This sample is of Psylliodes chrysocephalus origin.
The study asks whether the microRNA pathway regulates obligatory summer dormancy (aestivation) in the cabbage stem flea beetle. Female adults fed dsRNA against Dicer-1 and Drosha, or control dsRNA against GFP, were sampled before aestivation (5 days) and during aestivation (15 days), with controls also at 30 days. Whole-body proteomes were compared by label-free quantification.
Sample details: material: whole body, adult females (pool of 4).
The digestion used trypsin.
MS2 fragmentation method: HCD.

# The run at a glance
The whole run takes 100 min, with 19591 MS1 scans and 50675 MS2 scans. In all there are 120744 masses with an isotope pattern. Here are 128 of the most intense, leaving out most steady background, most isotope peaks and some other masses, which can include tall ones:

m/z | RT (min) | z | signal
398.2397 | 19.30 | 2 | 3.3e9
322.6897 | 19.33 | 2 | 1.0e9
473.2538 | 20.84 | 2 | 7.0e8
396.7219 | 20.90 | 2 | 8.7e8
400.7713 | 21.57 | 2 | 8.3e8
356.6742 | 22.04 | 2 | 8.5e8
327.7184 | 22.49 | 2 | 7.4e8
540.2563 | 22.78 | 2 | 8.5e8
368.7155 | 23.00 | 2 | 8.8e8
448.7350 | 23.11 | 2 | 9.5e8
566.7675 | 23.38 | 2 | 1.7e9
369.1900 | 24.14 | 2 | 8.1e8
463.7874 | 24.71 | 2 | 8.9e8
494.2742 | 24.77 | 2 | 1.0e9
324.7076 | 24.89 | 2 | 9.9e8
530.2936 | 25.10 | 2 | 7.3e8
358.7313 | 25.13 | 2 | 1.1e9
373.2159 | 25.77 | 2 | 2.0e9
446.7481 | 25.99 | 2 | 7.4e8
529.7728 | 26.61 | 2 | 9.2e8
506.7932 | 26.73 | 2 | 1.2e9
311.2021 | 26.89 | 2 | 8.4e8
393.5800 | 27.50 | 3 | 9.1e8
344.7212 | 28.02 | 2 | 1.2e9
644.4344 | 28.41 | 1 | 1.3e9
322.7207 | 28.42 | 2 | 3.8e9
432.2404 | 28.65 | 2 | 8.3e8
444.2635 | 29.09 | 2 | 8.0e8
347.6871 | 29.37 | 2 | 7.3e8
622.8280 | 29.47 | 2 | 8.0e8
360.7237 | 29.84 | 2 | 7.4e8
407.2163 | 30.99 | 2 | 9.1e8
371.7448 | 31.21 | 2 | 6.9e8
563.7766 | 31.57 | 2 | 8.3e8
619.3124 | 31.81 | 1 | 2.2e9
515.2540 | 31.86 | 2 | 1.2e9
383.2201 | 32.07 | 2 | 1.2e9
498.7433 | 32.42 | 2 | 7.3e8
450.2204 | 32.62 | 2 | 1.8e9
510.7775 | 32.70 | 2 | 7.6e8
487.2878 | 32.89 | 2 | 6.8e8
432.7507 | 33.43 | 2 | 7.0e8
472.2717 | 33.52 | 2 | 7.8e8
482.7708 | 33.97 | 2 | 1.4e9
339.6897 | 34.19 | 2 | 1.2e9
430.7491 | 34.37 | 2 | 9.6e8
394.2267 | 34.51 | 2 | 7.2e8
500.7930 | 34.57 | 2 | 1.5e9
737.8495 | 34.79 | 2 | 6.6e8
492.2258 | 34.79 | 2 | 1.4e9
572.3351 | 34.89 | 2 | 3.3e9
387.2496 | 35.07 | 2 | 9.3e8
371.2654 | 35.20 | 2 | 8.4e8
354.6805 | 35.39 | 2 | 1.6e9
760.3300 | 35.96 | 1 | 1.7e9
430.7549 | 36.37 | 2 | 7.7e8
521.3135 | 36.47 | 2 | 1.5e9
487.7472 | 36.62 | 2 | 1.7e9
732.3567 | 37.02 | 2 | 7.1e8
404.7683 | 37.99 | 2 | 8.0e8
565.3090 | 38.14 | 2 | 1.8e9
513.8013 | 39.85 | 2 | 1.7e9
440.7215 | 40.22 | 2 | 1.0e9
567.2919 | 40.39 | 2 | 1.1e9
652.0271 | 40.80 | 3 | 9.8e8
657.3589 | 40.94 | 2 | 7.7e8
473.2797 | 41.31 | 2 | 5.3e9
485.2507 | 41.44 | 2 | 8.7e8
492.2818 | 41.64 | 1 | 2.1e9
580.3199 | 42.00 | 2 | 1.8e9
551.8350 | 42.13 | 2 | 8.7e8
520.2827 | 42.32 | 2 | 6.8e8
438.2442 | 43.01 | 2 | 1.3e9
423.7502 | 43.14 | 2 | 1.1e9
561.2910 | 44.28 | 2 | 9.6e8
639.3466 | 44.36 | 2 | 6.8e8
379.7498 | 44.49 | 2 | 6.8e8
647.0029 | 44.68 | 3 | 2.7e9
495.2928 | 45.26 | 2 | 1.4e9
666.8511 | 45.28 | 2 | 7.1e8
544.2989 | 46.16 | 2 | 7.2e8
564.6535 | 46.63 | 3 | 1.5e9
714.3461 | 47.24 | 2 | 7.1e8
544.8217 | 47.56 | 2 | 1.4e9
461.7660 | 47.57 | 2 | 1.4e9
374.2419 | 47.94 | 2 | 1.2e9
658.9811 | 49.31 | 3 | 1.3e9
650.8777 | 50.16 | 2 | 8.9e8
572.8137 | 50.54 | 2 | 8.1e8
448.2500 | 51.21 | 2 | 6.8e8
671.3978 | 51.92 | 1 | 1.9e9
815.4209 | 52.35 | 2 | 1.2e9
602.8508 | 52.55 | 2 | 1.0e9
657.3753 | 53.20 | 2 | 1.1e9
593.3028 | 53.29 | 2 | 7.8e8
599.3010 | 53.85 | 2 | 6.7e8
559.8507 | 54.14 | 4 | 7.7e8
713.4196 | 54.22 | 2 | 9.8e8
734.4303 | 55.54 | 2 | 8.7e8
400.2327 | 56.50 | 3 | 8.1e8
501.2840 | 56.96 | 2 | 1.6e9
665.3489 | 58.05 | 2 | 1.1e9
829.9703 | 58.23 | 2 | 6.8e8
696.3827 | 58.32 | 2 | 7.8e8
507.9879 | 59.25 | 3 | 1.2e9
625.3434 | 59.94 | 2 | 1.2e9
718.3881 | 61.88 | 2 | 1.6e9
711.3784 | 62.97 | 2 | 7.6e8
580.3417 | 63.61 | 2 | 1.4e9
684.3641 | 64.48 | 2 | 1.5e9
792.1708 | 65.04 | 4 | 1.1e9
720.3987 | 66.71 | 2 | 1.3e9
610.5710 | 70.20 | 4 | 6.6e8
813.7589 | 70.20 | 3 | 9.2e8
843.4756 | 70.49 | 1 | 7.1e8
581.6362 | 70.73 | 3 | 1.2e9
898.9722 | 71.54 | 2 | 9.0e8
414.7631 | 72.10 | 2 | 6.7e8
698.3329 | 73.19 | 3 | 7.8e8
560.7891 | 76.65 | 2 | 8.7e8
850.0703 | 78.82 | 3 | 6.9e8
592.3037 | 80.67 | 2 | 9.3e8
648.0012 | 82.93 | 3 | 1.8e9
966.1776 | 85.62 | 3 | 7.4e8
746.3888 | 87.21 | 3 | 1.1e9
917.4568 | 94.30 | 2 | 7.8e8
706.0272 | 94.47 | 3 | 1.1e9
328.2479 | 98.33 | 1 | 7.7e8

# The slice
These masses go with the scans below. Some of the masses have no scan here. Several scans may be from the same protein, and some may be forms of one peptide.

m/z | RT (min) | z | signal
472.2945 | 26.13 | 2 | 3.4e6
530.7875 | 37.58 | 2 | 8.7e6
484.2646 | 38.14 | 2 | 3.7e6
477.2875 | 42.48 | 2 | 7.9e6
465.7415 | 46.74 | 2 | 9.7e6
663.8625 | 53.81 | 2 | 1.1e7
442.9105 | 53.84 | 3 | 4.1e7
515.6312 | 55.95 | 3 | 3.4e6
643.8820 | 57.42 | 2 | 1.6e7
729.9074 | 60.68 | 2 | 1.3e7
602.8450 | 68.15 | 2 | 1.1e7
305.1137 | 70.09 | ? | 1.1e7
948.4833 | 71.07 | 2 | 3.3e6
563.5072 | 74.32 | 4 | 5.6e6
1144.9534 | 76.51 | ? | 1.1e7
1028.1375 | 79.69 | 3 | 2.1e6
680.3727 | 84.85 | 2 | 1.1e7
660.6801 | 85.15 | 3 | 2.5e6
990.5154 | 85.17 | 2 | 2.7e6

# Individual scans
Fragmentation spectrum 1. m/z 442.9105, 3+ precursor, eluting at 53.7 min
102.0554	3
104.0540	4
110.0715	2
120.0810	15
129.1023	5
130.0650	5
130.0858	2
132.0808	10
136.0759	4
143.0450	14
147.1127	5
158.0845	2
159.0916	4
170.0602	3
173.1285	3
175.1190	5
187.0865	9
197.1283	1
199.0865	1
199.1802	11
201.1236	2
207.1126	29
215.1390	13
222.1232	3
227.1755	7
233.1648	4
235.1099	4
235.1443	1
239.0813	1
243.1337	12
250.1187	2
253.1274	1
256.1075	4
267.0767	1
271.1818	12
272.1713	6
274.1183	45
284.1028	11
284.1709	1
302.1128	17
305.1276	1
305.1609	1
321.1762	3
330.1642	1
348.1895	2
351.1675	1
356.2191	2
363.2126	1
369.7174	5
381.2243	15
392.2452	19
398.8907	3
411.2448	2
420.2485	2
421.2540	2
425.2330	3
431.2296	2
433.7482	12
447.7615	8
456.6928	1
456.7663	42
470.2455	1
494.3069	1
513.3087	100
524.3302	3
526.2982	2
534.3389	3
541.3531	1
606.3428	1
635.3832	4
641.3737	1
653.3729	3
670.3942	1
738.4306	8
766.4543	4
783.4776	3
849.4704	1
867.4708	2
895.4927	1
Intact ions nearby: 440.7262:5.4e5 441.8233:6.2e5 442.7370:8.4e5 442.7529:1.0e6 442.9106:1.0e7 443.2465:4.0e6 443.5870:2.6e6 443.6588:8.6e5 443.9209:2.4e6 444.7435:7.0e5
Peak identities: {"y1": 175.1190, "y2": 272.1713, "y4": 541.3531, "y4^2": 271.1818, "y5": 670.3942, "y6": 783.4776, "y6^2": 392.2452, "y7^2": 456.7663, "y8^2": 513.3087, "y9^2": 606.3428, "b2": 302.1128, "y3-NH3": 411.2448, "y4-NH3": 524.3302, "y5-NH3": 653.3729, "y6-NH3": 766.4543, "y7-NH3": 895.4927, "y7-H2O^2": 447.7615, "b2-H2O": 284.1028, "a2": 274.1183, "internal IE-CO": 215.1390, "internal IE": 243.1337, "internal IEL": 356.2191, "E immonium": 102.0554, "W immonium": 159.0916}
Candidates, best first:
#1 DWIELELRPR: 99%
Protein: Dolichyl-diphosphooligosaccharide--protein glycosyltransferase subunit 1 (PSYICH_LOCUS916, A0A9P0G5B7)
Probably mixed in: SFIIEPFIPHK/3 at m/z 443.25, with y1 147.1127, y2 284.1709, b3 348.1895, y3 381.2243, y4 494.3069, y5 641.3737, y6 738.4306, y7 867.4708

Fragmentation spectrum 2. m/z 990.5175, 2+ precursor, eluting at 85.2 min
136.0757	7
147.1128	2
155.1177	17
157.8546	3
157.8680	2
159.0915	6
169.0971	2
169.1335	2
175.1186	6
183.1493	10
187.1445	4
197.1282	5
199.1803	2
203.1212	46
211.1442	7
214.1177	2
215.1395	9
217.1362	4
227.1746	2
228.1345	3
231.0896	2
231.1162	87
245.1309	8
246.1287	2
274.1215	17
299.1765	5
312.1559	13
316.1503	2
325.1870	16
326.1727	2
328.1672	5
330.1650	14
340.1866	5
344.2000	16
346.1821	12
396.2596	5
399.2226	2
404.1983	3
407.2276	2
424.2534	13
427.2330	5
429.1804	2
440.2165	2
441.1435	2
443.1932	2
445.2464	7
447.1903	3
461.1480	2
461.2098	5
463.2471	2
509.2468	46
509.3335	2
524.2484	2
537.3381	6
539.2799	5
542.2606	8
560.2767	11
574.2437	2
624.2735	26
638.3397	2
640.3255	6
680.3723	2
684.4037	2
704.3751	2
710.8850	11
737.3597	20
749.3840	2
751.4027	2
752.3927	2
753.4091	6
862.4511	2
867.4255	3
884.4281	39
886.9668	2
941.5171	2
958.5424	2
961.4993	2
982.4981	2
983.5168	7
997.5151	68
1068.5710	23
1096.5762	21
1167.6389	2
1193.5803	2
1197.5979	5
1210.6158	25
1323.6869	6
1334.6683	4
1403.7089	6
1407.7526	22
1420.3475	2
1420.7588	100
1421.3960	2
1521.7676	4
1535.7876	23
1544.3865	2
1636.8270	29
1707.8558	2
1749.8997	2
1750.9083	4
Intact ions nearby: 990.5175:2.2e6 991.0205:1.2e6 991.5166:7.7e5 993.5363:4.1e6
Peak identities: {"y1": 175.1186, "y3": 346.1821, "y4": 509.2468, "y5": 624.2735, "y6": 737.3597, "y7": 884.4281, "y8": 997.5151, "y9": 1096.5762, "y10": 1210.6158, "y11": 1323.6869, "y12": 1420.7588, "y12^2": 710.8850, "y13": 1535.7876, "y14": 1636.8270, "y15": 1749.8997, "b2": 231.1162, "b3": 344.2000, "b4": 445.2464, "b5": 560.2767, "b9": 983.5168, "y10-NH3": 1193.5803, "y12-NH3": 1403.7089, "b4-H2O": 427.2330, "b5-H2O": 542.2606, "b7-H2O": 752.3927, "b8-NH3": 867.4255, "a2": 203.1212, "internal PL-CO": 183.1493, "internal IT-CO": 187.1445, "internal IT-H2O": 197.1282, "internal PL": 211.1442, "internal NV": 214.1177, "internal IT": 215.1395, "internal MI-CO": 217.1362, "internal LN": 228.1345, "internal MI": 245.1309, "internal ITD-H2O": 312.1559, "internal PLN": 325.1870, "internal DPL": 326.1727, "internal ITD": 330.1650, "internal PLNV": 424.2534, "internal DPLN": 440.2165, "internal MITD": 461.2098, "internal PLNVL": 537.3381, "internal PLNVLF": 684.4037, "Y immonium": 136.0757}
Candidates, best first:
#1 VMITDPLNVLFIDYGNR: 99%
Protein: Uncharacterized protein (PSYICH_LOCUS11121, A0A9P0D7J7)

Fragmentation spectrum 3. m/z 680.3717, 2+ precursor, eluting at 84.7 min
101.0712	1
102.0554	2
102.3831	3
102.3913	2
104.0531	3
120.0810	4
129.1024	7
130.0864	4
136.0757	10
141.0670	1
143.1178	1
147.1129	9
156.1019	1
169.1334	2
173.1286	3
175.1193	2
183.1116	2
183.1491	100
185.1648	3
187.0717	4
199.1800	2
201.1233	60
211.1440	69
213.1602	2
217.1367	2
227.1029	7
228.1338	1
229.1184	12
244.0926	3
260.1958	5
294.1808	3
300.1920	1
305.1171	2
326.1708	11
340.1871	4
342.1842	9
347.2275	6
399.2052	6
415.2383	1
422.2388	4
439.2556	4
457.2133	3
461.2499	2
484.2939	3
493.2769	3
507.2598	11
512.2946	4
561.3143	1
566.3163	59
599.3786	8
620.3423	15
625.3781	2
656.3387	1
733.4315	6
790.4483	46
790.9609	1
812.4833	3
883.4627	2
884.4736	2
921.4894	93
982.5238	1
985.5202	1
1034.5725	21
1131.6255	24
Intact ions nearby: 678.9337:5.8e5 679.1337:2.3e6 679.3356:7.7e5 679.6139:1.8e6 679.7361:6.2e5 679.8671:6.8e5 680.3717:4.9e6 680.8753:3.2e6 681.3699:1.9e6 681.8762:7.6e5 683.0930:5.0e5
Peak identities: {"y1": 147.1129, "y2": 260.1958, "y3": 347.2275, "y4": 507.2598, "y5": 620.3423, "y6": 733.4315, "y7": 790.4483, "y8": 921.4894, "y8^2": 461.2499, "y9": 1034.5725, "y10": 1131.6255, "y10^2": 566.3163, "b2": 229.1184, "b3": 326.1708, "b4": 439.2556, "y1-H2O": 129.1024, "y1-NH3": 130.0864, "a2": 201.1233, "internal IP-CO": 183.1491, "internal IP": 211.1440, "internal PIM": 342.1842, "internal PIMG": 399.2052, "internal IMGI": 415.2383, "internal PIMGIL": 625.3781, "M immonium": 104.0531}
Candidates, best first:
#1 DIPIMGILC(cam)SLK: 99%
Protein: Uncharacterized protein (PSYICH_LOCUS11121, A0A9P0D7J7)

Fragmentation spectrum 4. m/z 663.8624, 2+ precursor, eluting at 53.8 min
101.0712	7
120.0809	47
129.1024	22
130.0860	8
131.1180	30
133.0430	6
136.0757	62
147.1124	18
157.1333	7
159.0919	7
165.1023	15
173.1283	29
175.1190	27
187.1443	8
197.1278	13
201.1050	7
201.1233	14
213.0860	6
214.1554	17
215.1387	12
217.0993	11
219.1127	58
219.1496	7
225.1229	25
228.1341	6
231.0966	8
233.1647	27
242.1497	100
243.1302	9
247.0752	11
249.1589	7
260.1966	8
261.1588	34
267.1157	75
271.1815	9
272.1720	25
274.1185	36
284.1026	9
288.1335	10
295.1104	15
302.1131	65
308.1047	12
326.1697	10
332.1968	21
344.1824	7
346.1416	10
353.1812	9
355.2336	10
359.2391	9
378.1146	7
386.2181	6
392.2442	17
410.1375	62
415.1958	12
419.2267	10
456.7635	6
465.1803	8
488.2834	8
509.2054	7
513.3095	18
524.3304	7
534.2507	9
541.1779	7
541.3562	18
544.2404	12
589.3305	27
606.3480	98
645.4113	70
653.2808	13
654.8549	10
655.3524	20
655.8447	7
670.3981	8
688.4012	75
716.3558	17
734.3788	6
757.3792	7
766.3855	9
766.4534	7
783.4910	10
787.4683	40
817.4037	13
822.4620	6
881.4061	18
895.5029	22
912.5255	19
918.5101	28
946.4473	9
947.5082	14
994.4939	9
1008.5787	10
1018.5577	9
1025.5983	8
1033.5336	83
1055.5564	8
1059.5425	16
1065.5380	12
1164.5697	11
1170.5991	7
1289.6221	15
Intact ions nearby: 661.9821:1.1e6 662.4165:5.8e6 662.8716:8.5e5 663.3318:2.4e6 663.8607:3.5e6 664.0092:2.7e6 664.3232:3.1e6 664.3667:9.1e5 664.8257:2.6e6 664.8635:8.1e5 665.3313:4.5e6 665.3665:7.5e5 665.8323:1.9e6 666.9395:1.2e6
The same neutral mass as scan 1, in a different charge state and at about the same time. Recurring here: that scan's y2, y4, y5, y6, y6^2, y7^2, y8^2 and y9^2.
Peak identities: {"y1": 175.1190, "y2": 272.1720, "y4": 541.3562, "y5": 670.3981, "y6": 783.4910, "y6^2": 392.2442, "y7": 912.5255, "y7^2": 456.7635, "y8": 1025.5983, "y8^2": 513.3095, "y9^2": 606.3480, "b2": 302.1131, "b3": 415.1958, "b4": 544.2404, "b8": 1055.5564, "y4-NH3": 524.3304, "y6-NH3": 766.4534, "y7-NH3": 895.5029, "y8-NH3": 1008.5787, "b2-H2O": 284.1026, "a2": 274.1185, "p-H2O^2": 654.8549, "p-NH3^2": 655.3524, "W immonium": 159.0919}
Candidates, best first:
#1 DWIELELRPR: 99%
Protein: Dolichyl-diphosphooligosaccharide--protein glycosyltransferase subunit 1 (PSYICH_LOCUS916, A0A9P0G5B7)
Probably mixed in: YMDMVVTEALR/2 at m/z 664.32, with b2 295.1104, y3 359.2391, b3 410.1375, y4 488.2834, b4 541.1779, y5 589.3305, y6 688.4012, y7 787.4683, y8 918.5101, y9 1033.5336, y10 1164.5697

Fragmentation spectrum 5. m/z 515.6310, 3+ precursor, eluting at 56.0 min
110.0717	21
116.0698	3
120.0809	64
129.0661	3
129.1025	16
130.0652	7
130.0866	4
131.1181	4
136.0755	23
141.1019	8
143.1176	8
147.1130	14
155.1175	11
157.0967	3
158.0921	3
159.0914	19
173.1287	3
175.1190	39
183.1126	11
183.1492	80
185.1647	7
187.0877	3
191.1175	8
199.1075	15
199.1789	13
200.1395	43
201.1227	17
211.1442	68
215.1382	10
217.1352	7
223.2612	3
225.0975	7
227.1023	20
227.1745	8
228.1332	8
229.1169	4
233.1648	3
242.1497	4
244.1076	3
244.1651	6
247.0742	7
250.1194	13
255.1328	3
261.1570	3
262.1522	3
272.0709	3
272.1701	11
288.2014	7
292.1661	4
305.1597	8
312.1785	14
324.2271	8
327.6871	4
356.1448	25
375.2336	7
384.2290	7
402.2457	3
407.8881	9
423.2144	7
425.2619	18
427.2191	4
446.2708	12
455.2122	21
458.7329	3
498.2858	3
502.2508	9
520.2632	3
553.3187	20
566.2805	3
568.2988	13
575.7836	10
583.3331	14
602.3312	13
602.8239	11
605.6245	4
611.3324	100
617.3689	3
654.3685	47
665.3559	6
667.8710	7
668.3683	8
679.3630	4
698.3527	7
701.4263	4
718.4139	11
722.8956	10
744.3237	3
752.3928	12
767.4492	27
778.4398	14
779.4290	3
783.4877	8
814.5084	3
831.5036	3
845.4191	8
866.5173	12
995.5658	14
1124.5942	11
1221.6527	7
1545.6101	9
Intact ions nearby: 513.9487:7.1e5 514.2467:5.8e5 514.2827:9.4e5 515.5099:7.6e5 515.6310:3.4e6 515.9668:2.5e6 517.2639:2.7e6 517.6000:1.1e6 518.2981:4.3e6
Peak identities: {"y1": 175.1190, "y2": 312.1785, "y3": 425.2619, "y4": 553.3187, "y5": 654.3685, "y5^2": 327.6871, "y6": 767.4492, "y6^2": 384.2290, "y7": 866.5173, "y8": 995.5658, "y8^2": 498.2858, "y9": 1124.5942, "y10": 1221.6527, "y10^2": 611.3324, "y10^3": 407.8881, "y11^2": 667.8710, "b2": 211.1442, "b3": 324.2271, "b6": 679.3630, "b7": 778.4398, "y1-NH3": 158.0921, "y10-H2O^2": 602.3312, "y10-NH3^2": 602.8239, "a2": 183.1492, "internal PE-CO": 199.1075, "internal EV-CO": 201.1227, "internal LT": 215.1382, "internal PE": 227.1023, "internal EV": 229.1169, "internal QL": 242.1497, "internal PEE": 356.1448, "internal PEEV": 455.2122, "internal PIPEE": 566.2805, "internal PEEVL": 568.2988, "H immonium": 110.0717, "y11^2 iso1": 668.3683}
Candidates, best first:
#1 LPIPEEVLTQLHR: 99%
Protein: Uncharacterized protein (PSYICH_LOCUS5743, A0A9P0GD31)

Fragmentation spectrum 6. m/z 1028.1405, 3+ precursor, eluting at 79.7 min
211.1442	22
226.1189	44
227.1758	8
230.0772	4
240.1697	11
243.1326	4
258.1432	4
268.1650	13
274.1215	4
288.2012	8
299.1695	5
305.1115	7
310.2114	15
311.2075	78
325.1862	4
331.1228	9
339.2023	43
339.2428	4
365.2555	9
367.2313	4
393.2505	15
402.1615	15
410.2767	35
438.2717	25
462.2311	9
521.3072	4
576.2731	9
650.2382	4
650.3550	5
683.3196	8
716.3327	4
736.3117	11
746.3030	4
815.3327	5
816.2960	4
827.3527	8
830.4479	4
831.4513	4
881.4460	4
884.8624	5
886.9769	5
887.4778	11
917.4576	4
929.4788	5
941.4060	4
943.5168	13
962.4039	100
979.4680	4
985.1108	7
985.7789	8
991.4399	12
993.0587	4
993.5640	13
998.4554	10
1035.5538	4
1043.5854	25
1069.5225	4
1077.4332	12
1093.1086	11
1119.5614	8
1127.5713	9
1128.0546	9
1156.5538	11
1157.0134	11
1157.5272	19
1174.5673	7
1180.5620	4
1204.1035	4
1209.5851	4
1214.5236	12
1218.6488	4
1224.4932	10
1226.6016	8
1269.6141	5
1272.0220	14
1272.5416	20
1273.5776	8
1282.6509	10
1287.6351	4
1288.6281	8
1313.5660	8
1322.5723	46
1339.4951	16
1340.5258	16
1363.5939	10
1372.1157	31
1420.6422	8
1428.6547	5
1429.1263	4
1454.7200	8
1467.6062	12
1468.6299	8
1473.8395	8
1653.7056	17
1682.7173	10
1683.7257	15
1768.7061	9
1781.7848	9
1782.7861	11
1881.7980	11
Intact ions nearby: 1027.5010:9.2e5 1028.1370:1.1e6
Peak identities: {"y3": 462.2311, "y4": 576.2731, "y5": 736.3117, "y7": 962.4039, "y8": 1077.4332, "y9": 1224.4932, "y11": 1467.6062, "y12": 1653.7056, "y12^2": 827.3527, "y13": 1768.7061, "y13^2": 884.8624, "y14": 1881.7980, "y14^2": 941.4060, "y18^2": 1157.0134, "y19^2": 1214.5236, "y20^2": 1272.0220, "y21^2": 1322.5723, "y22^2": 1372.1157, "y23^2": 1428.6547, "y24^3": 985.1108, "b3": 226.1189, "b4": 339.2023, "b5": 438.2717, "y2-H2O": 258.1432, "y21-H2O^2": 1313.5660, "y22-NH3^2": 1363.5939, "y24-NH3^2": 1468.6299, "b6-H2O": 521.3072, "a4": 311.2075, "a5": 410.2767, "internal PI": 211.1442, "internal IL": 227.1758, "internal GPI": 268.1650, "internal PIV": 310.2114, "internal GPIV": 367.2313, "internal PEC(cam)NWE": 816.2960}
Candidates, best first:
#1 AGPIVTDDGNFILDWKDFDPEC(cam)NWEK picked at isotope +1: 99%
Protein: ribose-5-phosphate isomerase (PSYICH_LOCUS6646, A0A9P0CUW0)

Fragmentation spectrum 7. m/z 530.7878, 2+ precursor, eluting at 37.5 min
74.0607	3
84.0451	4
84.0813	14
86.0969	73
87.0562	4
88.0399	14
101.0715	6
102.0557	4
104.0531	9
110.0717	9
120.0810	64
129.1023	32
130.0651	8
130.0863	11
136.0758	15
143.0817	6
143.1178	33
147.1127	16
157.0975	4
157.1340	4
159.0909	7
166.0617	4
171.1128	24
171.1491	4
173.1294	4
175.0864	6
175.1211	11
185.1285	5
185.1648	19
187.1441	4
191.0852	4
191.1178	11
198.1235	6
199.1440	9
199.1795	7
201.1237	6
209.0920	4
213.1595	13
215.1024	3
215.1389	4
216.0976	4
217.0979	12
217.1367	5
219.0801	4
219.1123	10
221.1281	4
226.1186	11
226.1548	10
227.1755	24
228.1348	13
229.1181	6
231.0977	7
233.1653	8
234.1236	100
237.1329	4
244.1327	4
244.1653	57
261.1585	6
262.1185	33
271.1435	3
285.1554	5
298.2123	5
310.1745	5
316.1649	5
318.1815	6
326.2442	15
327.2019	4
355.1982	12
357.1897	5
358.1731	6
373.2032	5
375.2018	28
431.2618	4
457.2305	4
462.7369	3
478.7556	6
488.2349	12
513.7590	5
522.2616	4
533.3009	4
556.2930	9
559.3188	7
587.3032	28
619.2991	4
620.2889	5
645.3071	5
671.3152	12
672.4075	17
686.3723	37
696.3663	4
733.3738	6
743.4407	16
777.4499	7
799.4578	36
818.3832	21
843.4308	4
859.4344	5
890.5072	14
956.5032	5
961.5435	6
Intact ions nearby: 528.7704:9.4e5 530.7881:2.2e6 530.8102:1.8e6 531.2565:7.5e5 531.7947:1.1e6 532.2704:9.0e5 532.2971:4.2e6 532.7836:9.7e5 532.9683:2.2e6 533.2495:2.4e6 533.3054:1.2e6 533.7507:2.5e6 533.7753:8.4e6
Peak identities: {"y1": 147.1127, "y2": 244.1653, "y4": 488.2349, "y5": 587.3032, "y6": 686.3723, "y7": 799.4578, "b2": 262.1185, "b3": 375.2018, "y1-H2O": 129.1023, "y1-NH3": 130.0863, "y2-H2O": 226.1548, "y3-H2O": 355.1982, "b3-H2O": 357.1897, "b3-NH3": 358.1731, "a1": 87.0562, "a2": 234.1236, "internal VV-CO": 171.1491, "internal LV-CO": 185.1648, "internal VV": 199.1440, "internal LV": 213.1595, "internal VD": 215.1024, "internal FL-CO": 233.1653, "internal FL": 261.1585, "E-H2O immonium": 84.0451, "K-NH3 immonium": 84.0813, "L/I immonium": 86.0969, "D immonium": 88.0399, "E immonium": 102.0557, "F immonium": 120.0810}
Candidates, best first:
#1 NFLVVDEPK: 99%
Protein: Dolichyl-diphosphooligosaccharide--protein glycosyltransferase subunit 1 (PSYICH_LOCUS916, A0A9P0G5B7)

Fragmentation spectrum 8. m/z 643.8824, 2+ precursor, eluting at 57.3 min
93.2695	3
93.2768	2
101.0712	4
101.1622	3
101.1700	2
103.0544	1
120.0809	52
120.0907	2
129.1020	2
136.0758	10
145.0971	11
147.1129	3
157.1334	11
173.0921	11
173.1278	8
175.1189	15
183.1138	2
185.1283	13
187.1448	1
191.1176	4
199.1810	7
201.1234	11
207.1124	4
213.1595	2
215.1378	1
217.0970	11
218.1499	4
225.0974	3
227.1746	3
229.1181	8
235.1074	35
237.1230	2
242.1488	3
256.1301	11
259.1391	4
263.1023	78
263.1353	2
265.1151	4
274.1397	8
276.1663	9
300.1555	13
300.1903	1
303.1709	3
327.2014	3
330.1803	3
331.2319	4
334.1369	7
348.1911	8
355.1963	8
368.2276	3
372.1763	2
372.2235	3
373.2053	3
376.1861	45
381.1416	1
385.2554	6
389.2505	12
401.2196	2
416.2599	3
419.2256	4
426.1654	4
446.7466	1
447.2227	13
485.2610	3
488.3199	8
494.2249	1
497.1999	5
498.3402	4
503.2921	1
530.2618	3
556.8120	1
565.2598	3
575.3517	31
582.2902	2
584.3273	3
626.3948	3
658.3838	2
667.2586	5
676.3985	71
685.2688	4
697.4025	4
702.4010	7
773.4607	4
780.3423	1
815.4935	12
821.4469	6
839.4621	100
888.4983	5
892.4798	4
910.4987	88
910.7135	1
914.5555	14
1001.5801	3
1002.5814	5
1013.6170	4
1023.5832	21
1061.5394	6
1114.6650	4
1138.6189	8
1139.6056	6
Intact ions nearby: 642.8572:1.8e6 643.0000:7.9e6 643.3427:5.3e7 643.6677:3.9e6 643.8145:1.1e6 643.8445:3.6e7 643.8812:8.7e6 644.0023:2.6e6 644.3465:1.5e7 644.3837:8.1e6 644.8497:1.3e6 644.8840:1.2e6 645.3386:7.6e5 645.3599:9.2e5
Peak identities: {"y1": 147.1129, "y2": 218.1499, "y3": 331.2319, "y6": 702.4010, "y7": 815.4935, "y8": 914.5555, "y9": 1013.6170, "y10": 1114.6650, "b2": 173.0921, "b3": 274.1397, "b4": 373.2053, "y1-H2O": 129.1020, "y2-NH3": 201.1234, "b3-H2O": 256.1301, "b4-H2O": 355.1963, "a2": 145.0971}
Candidates, best first:
#1 TATVVLEEIIAK: 90%
Protein: Dolichyl-diphosphooligosaccharide--protein glycosyltransferase subunit 1 (PSYICH_LOCUS916, A0A9P0G5B7)

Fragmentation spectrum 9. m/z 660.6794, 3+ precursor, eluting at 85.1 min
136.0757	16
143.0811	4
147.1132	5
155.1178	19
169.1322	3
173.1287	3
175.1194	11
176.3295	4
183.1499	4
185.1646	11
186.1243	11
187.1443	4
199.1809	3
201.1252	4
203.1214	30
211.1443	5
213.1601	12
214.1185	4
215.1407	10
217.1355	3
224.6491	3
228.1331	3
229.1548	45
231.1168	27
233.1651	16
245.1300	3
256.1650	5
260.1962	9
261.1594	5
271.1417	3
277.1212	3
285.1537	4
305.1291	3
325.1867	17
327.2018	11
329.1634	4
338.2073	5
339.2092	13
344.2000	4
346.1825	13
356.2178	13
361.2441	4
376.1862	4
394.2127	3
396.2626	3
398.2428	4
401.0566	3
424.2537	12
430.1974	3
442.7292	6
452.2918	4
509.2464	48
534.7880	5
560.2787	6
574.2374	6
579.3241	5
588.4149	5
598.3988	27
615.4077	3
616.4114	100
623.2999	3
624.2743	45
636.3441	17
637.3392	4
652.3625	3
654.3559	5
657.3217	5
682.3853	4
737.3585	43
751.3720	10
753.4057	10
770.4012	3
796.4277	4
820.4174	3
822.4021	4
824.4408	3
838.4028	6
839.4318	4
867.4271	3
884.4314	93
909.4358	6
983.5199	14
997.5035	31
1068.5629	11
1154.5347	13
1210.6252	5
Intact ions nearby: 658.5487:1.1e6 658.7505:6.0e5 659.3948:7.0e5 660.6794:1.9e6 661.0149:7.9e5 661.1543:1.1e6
The same neutral mass as scan 2, at another charge and at about the same time. The peaks in common include that scan's y1, y3, y4, y5, y6, y7, y8 and y10.
Peak identities: {"y1": 175.1194, "y3": 346.1825, "y4": 509.2464, "y5": 624.2743, "y6": 737.3585, "y7": 884.4314, "y8": 997.5035, "y10": 1210.6252, "b2": 231.1168, "b3": 344.2000, "b5": 560.2787, "b6": 657.3217, "b7": 770.4012, "b9": 983.5199, "b8-NH3": 867.4271, "a2": 203.1214, "internal PL-CO": 183.1499, "internal VL-CO": 185.1646, "internal NV-CO": 186.1243, "internal IT-CO": 187.1443, "internal PL": 211.1443, "internal VL": 213.1601, "internal NV": 214.1185, "internal IT": 215.1407, "internal MI-CO": 217.1355, "internal LN": 228.1331, "internal LF-CO": 233.1651, "internal MI": 245.1300, "internal LF": 261.1594, "internal PLN": 325.1867, "internal LNV": 327.2018, "internal FID": 376.1862, "internal PLNV": 424.2537, "Y immonium": 136.0757}
Candidates, best first:
#1 VMITDPLNVLFIDYGNR: 99%
Protein: Uncharacterized protein (PSYICH_LOCUS11121, A0A9P0D7J7)

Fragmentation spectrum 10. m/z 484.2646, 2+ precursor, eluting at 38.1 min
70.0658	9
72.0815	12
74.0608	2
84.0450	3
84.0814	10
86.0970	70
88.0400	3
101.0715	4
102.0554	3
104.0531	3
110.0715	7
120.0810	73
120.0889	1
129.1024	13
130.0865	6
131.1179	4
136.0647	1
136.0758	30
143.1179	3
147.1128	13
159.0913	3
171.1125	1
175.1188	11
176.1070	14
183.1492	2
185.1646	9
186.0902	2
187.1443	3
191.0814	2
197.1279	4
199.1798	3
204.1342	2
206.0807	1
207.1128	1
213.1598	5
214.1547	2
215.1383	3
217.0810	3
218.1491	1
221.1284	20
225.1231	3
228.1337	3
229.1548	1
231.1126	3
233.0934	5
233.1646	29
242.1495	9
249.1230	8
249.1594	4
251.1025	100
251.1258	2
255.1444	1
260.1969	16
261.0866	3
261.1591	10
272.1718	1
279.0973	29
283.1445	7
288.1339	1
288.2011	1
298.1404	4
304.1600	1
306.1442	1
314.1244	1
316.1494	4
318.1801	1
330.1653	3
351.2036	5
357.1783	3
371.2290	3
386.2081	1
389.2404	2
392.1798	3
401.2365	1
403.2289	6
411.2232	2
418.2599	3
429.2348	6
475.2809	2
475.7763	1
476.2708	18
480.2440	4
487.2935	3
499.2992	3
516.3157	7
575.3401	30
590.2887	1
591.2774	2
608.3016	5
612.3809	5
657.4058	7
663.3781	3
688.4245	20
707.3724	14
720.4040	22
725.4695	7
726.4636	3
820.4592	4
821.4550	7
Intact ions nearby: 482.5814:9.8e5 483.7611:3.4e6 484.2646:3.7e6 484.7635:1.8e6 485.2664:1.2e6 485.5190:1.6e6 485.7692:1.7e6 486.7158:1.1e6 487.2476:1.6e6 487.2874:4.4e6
Peak identities: {"y1": 147.1128, "y2": 204.1342, "y3": 351.2036, "y4": 480.2440, "y5": 608.3016, "y6": 707.3724, "y7": 820.4592, "b2": 261.1591, "y1-H2O": 129.1024, "y1-NH3": 130.0865, "y5-H2O": 590.2887, "y5-NH3": 591.2774, "a2": 233.1646, "internal VQE": 357.1783, "V immonium": 72.0815, "E-H2O immonium": 84.0450, "K-NH3 immonium": 84.0814, "L/I immonium": 86.0970, "Q immonium": 101.0715, "E immonium": 102.0554, "F immonium": 120.0810}
Candidates, best first:
#1 FLVQEFGK: 99%
Protein: Uncharacterized protein (PSYICH_LOCUS11121, A0A9P0D7J7)

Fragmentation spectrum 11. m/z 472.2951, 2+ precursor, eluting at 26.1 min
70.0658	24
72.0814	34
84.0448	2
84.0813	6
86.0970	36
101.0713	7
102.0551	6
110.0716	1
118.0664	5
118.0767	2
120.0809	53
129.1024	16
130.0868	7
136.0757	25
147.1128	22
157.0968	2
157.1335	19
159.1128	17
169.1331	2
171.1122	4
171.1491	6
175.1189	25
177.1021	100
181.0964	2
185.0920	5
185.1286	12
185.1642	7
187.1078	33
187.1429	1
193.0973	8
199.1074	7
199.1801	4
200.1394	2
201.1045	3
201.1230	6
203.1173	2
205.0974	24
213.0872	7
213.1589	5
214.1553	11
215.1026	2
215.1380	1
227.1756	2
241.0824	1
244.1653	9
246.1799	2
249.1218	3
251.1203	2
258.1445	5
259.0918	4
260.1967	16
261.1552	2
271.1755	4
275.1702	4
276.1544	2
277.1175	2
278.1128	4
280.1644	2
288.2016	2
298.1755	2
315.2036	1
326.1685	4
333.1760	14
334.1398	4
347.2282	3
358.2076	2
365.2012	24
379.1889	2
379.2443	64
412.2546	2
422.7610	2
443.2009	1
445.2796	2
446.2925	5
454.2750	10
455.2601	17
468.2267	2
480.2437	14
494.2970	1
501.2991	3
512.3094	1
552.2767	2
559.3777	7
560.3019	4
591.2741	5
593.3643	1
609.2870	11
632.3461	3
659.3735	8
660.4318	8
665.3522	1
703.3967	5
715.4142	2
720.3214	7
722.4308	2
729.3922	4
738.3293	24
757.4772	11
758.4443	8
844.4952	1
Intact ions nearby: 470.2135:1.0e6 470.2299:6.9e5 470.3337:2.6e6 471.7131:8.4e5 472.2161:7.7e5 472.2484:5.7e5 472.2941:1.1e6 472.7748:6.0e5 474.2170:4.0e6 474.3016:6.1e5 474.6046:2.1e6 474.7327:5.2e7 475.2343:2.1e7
Peak identities: {"y1": 147.1128, "y2": 246.1799, "y3": 347.2282, "y4": 446.2925, "y5": 559.3777, "y6": 660.4318, "y7": 757.4772, "y7^2": 379.2443, "y8^2": 422.7610, "b2": 187.1078, "y1-H2O": 129.1024, "y1-NH3": 130.0868, "y4-NH3^2": 215.1380, "a2": 159.1128, "internal PTIVT": 512.3094, "P immonium": 70.0658, "V immonium": 72.0814, "K-NH3 immonium": 84.0813, "L/I immonium": 86.0970}
Candidates, best first:
#1 VSPTIVTVK: 99%
Protein: Uncharacterized protein (PSYICH_LOCUS11121, A0A9P0D7J7)

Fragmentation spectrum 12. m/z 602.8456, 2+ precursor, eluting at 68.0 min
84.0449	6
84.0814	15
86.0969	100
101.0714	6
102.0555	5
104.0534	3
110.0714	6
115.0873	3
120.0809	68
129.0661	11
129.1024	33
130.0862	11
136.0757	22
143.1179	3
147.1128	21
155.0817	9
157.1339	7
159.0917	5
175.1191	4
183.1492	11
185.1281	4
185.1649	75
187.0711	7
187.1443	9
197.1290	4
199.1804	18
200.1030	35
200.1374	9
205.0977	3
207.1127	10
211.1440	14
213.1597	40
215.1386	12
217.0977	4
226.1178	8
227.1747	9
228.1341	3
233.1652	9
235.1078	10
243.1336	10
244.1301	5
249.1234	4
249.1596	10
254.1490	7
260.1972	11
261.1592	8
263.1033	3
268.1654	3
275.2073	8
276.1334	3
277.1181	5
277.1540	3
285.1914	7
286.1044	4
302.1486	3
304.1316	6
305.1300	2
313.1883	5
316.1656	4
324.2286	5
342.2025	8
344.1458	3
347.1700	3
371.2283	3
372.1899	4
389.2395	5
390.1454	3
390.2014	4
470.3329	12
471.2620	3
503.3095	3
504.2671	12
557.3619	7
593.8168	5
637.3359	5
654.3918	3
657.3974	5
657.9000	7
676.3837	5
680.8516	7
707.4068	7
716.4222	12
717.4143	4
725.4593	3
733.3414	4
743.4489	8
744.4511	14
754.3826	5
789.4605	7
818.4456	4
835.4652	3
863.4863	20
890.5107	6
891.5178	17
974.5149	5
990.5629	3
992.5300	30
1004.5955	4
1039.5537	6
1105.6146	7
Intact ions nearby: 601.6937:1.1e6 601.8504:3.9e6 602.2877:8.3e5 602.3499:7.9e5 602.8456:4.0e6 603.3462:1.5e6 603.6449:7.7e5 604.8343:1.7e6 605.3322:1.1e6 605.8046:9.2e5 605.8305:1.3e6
Peak identities: {"y1": 147.1128, "y2": 260.1972, "y3": 389.2395, "y4": 504.2671, "y6": 716.4222, "y7": 863.4863, "y8": 992.5300, "y9": 1105.6146, "b2": 213.1597, "b3": 342.2025, "y1-H2O": 129.1024, "y1-NH3": 130.0862, "y3-H2O": 371.2283, "y8-H2O": 974.5149, "b4-H2O": 471.2620, "a2": 185.1649, "internal LE-CO": 215.1386, "internal FL-CO": 233.1652, "internal LE": 243.1336, "internal EF-CO": 249.1234, "internal FL": 261.1592, "internal EF": 277.1181, "internal VDE": 344.1458, "internal LEF-H2O": 372.1899, "internal LEF": 390.2014, "E-H2O immonium": 84.0449, "K-NH3 immonium": 84.0814, "L/I immonium": 86.0969, "E immonium": 102.0555, "F immonium": 120.0809}
Candidates, best first:
#1 VLEFLVDEIK: 99%
Protein: Uncharacterized protein (PSYICH_LOCUS11121, A0A9P0D7J7)

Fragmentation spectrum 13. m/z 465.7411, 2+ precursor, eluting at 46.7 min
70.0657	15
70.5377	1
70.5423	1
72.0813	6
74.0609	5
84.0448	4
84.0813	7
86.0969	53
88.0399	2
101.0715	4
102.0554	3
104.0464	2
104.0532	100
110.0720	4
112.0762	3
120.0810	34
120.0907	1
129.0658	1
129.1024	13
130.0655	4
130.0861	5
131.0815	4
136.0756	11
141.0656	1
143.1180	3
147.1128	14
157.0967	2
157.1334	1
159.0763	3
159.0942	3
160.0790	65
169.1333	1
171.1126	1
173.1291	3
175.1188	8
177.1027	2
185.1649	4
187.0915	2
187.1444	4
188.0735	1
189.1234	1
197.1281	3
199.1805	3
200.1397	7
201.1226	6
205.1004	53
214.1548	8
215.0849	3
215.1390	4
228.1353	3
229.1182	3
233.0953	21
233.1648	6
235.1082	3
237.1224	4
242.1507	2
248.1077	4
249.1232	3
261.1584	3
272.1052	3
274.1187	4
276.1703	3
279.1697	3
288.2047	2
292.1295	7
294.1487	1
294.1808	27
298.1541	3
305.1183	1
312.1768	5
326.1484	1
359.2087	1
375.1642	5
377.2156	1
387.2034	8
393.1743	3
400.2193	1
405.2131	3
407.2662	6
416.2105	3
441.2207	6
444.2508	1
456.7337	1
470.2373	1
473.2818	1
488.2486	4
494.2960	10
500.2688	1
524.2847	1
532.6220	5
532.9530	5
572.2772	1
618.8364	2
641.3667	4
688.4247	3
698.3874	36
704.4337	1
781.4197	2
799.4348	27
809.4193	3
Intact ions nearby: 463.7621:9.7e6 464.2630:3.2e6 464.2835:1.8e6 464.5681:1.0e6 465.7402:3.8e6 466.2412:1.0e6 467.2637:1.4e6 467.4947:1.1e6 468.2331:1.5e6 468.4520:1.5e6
Peak identities: {"y1": 147.1128, "y2": 294.1808, "y3": 407.2662, "y4": 494.2960, "y5": 641.3667, "y6": 698.3874, "y7": 799.4348, "y7^2": 400.2193, "b2": 233.0953, "y1-H2O": 129.1024, "y1-NH3": 130.0861, "y2-H2O": 276.1703, "y7-H2O": 781.4197, "b2-H2O": 215.0849, "b3-H2O": 272.1052, "a2": 205.1004, "p-H2O^2": 456.7337, "internal TG-CO": 131.0815, "internal TG-H2O": 141.0656, "internal TG": 159.0763, "internal SI-CO": 173.1291, "internal SI": 201.1226, "internal IF-CO": 233.1648, "internal FS": 235.1082, "internal IF": 261.1584, "internal GFS-H2O": 274.1187, "internal GFS": 292.1295, "internal TGFS": 393.1743, "internal GFSI": 405.2131, "T immonium": 74.0609, "K-NH3 immonium": 84.0813, "L/I immonium": 86.0969, "M immonium": 104.0532, "F immonium": 120.0810}
Candidates, best first:
#1 MTGFSIFK: 99%
Protein: Uncharacterized protein (PSYICH_LOCUS11121, A0A9P0D7J7)

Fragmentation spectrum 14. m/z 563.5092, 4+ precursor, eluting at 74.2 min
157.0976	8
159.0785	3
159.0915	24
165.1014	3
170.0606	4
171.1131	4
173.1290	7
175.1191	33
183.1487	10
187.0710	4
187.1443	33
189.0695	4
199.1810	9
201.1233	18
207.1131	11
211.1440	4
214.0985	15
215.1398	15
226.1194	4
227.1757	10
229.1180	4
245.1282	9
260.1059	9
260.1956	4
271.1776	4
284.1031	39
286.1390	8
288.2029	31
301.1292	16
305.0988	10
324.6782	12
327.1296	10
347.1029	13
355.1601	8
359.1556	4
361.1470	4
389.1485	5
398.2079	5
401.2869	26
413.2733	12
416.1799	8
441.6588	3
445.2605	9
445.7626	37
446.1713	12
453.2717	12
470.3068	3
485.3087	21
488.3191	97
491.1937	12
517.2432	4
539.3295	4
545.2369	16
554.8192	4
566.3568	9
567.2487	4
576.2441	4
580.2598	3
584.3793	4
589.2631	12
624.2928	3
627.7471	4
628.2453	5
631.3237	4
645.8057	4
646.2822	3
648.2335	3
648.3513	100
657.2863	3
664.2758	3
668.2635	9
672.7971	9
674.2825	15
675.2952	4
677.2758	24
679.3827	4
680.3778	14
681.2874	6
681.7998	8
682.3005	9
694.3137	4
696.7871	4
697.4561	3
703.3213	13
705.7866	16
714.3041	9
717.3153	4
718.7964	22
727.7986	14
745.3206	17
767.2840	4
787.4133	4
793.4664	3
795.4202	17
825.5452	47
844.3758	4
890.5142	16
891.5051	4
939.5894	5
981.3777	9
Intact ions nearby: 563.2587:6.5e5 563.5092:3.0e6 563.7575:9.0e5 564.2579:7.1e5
Peak identities: none
Candidates, best first: unidentified

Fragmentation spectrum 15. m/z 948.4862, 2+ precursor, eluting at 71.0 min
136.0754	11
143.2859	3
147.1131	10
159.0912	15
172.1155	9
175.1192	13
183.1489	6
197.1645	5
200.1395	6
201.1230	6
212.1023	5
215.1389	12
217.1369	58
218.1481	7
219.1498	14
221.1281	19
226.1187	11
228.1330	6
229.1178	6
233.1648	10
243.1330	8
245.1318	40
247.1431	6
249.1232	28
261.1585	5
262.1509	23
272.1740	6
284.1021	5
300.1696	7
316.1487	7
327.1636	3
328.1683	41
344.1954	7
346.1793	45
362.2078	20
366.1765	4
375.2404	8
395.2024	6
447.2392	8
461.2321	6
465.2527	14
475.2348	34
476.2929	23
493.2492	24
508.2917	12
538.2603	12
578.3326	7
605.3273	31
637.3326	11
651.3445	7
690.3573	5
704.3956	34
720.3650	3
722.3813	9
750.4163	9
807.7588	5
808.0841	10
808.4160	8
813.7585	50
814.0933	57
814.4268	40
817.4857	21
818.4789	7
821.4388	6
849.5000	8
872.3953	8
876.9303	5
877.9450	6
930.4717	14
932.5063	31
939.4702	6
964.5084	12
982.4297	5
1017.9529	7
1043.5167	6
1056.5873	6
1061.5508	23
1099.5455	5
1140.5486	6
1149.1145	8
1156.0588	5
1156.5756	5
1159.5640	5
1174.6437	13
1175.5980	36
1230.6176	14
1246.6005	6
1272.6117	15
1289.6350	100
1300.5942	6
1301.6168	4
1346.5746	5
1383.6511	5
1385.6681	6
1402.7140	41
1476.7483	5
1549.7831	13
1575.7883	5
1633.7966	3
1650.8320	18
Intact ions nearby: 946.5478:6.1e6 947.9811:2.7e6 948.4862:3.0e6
Peak identities: {"y1": 175.1192, "y2": 262.1509, "y3": 375.2404, "y5": 605.3273, "y6": 704.3956, "y7": 817.4857, "y8": 932.5063, "y9": 1061.5508, "y10": 1175.5980, "y11": 1289.6350, "y12": 1402.7140, "y13": 1549.7831, "y14": 1650.8320, "b2": 245.1318, "b3": 346.1793, "b4": 493.2492, "b14": 1633.7966, "b3-H2O": 328.1683, "b4-H2O": 475.2348, "a2": 217.1369, "a4": 465.2527, "p-NH3^2": 939.4702, "internal IN-CO": 200.1395, "internal IS": 201.1230, "internal IT": 215.1389, "internal TF-CO": 221.1281, "internal IN": 228.1330, "internal DI": 229.1178, "internal FI-CO": 233.1648, "internal TF": 249.1232, "internal FI": 261.1585, "internal ITF-H2O": 344.1954, "internal ITF": 362.2078}
Candidates, best first:
#1 MITFINNEDIVETISR picked at isotope +1: 99%
Protein: Uncharacterized protein (PSYICH_LOCUS11121, A0A9P0D7J7)

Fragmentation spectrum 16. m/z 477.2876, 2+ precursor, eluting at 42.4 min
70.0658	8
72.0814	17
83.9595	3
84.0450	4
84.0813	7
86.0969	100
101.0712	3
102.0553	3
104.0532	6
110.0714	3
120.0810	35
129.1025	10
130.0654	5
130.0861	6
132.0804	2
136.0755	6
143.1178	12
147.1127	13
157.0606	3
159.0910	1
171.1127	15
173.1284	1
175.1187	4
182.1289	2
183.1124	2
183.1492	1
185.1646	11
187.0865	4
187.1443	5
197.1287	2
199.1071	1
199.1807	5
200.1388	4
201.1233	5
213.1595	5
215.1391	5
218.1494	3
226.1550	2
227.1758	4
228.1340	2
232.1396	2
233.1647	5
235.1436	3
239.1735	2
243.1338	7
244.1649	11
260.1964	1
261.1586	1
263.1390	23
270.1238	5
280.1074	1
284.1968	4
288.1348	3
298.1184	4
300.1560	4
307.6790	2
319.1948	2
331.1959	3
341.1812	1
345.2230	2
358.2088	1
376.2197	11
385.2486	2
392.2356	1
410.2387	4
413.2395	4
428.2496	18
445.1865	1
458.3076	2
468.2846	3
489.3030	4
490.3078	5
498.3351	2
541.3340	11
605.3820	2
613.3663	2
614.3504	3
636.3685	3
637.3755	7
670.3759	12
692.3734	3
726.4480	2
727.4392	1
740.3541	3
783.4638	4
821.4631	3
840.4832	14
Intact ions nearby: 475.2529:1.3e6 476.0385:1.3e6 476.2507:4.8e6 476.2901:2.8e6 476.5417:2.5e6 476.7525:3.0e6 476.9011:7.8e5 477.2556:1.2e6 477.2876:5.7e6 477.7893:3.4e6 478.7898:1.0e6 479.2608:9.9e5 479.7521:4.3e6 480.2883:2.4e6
Peak identities: {"y1": 147.1127, "y2": 244.1649, "y3": 331.1959, "y4": 428.2496, "y5": 541.3340, "y6": 670.3759, "y7": 783.4638, "y7^2": 392.2356, "y8": 840.4832, "b2": 171.1127, "b3": 284.1968, "b4": 413.2395, "y1-H2O": 129.1025, "y1-NH3": 130.0861, "y2-H2O": 226.1550, "y4-H2O": 410.2387, "a2": 143.1178, "p-H2O^2": 468.2846, "internal LE-CO": 215.1391, "internal LE": 243.1338, "internal GLE": 300.1560, "P immonium": 70.0658, "E-H2O immonium": 84.0450, "K-NH3 immonium": 84.0813, "L/I immonium": 86.0969, "E immonium": 102.0553}
Candidates, best first:
#1 LGLELPSPK: 99%
Protein: Uncharacterized protein (PSYICH_LOCUS11121, A0A9P0D7J7)

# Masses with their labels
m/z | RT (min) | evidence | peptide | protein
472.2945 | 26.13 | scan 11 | VSPTIVTVK | Uncharacterized protein (A0A9P0D7J7)
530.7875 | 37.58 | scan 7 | NFLVVDEPK | Dolichyl-diphosphooligosaccharide--protein glycosyltransferase subunit 1 (A0A9P0G5B7)
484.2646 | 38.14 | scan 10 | FLVQEFGK | Uncharacterized protein (A0A9P0D7J7)
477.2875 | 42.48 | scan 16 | LGLELPSPK | Uncharacterized protein (A0A9P0D7J7)
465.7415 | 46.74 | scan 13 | MTGFSIFK | Uncharacterized protein (A0A9P0D7J7)
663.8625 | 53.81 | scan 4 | DWIELELRPR | Dolichyl-diphosphooligosaccharide--protein glycosyltransferase subunit 1 (A0A9P0G5B7)
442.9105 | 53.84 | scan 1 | DWIELELRPR | Dolichyl-diphosphooligosaccharide--protein glycosyltransferase subunit 1 (A0A9P0G5B7)
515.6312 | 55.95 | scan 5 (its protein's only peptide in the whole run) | LPIPEEVLTQLHR | Uncharacterized protein (A0A9P0GD31) (rests on one peptide)
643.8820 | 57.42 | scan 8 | TATVVLEEIIAK | Dolichyl-diphosphooligosaccharide--protein glycosyltransferase subunit 1 (A0A9P0G5B7)
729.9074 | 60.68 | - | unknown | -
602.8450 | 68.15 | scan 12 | VLEFLVDEIK | Uncharacterized protein (A0A9P0D7J7)
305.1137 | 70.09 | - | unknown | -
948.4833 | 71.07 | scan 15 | MITFINNEDIVETISR picked at isotope +1 | Uncharacterized protein (A0A9P0D7J7)
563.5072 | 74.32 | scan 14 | unknown | -
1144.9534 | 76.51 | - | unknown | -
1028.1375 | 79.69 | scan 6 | AGPIVTDDGNFILDWKDFDPEC(cam)NWEK picked at isotope +1 | ribose-5-phosphate isomerase (A0A9P0CUW0)
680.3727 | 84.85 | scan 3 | DIPIMGILC(cam)SLK | Uncharacterized protein (A0A9P0D7J7)
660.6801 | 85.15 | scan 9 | VMITDPLNVLFIDYGNR | Uncharacterized protein (A0A9P0D7J7)
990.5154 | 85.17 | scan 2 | VMITDPLNVLFIDYGNR | Uncharacterized protein (A0A9P0D7J7)

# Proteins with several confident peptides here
- Scans 1, 4, 7 and 8: 3 peptides of Dolichyl-diphosphooligosaccharide--protein glycosyltransferase subunit 1 (PSYICH_LOCUS916, A0A9P0G5B7). These scans cover residues 58-66, 112-123 and 296-305 of its 459 residues.
- Scans 2, 3, 9, 10, 11, 12, 13, 15 and 16: 8 peptides of Uncharacterized protein (PSYICH_LOCUS11121, A0A9P0D7J7). These scans cover residues 21-28, 134-141, 177-192, 197-205, 520-536, 727-735, 996-1007 and 1033-1042 of its 1061 residues.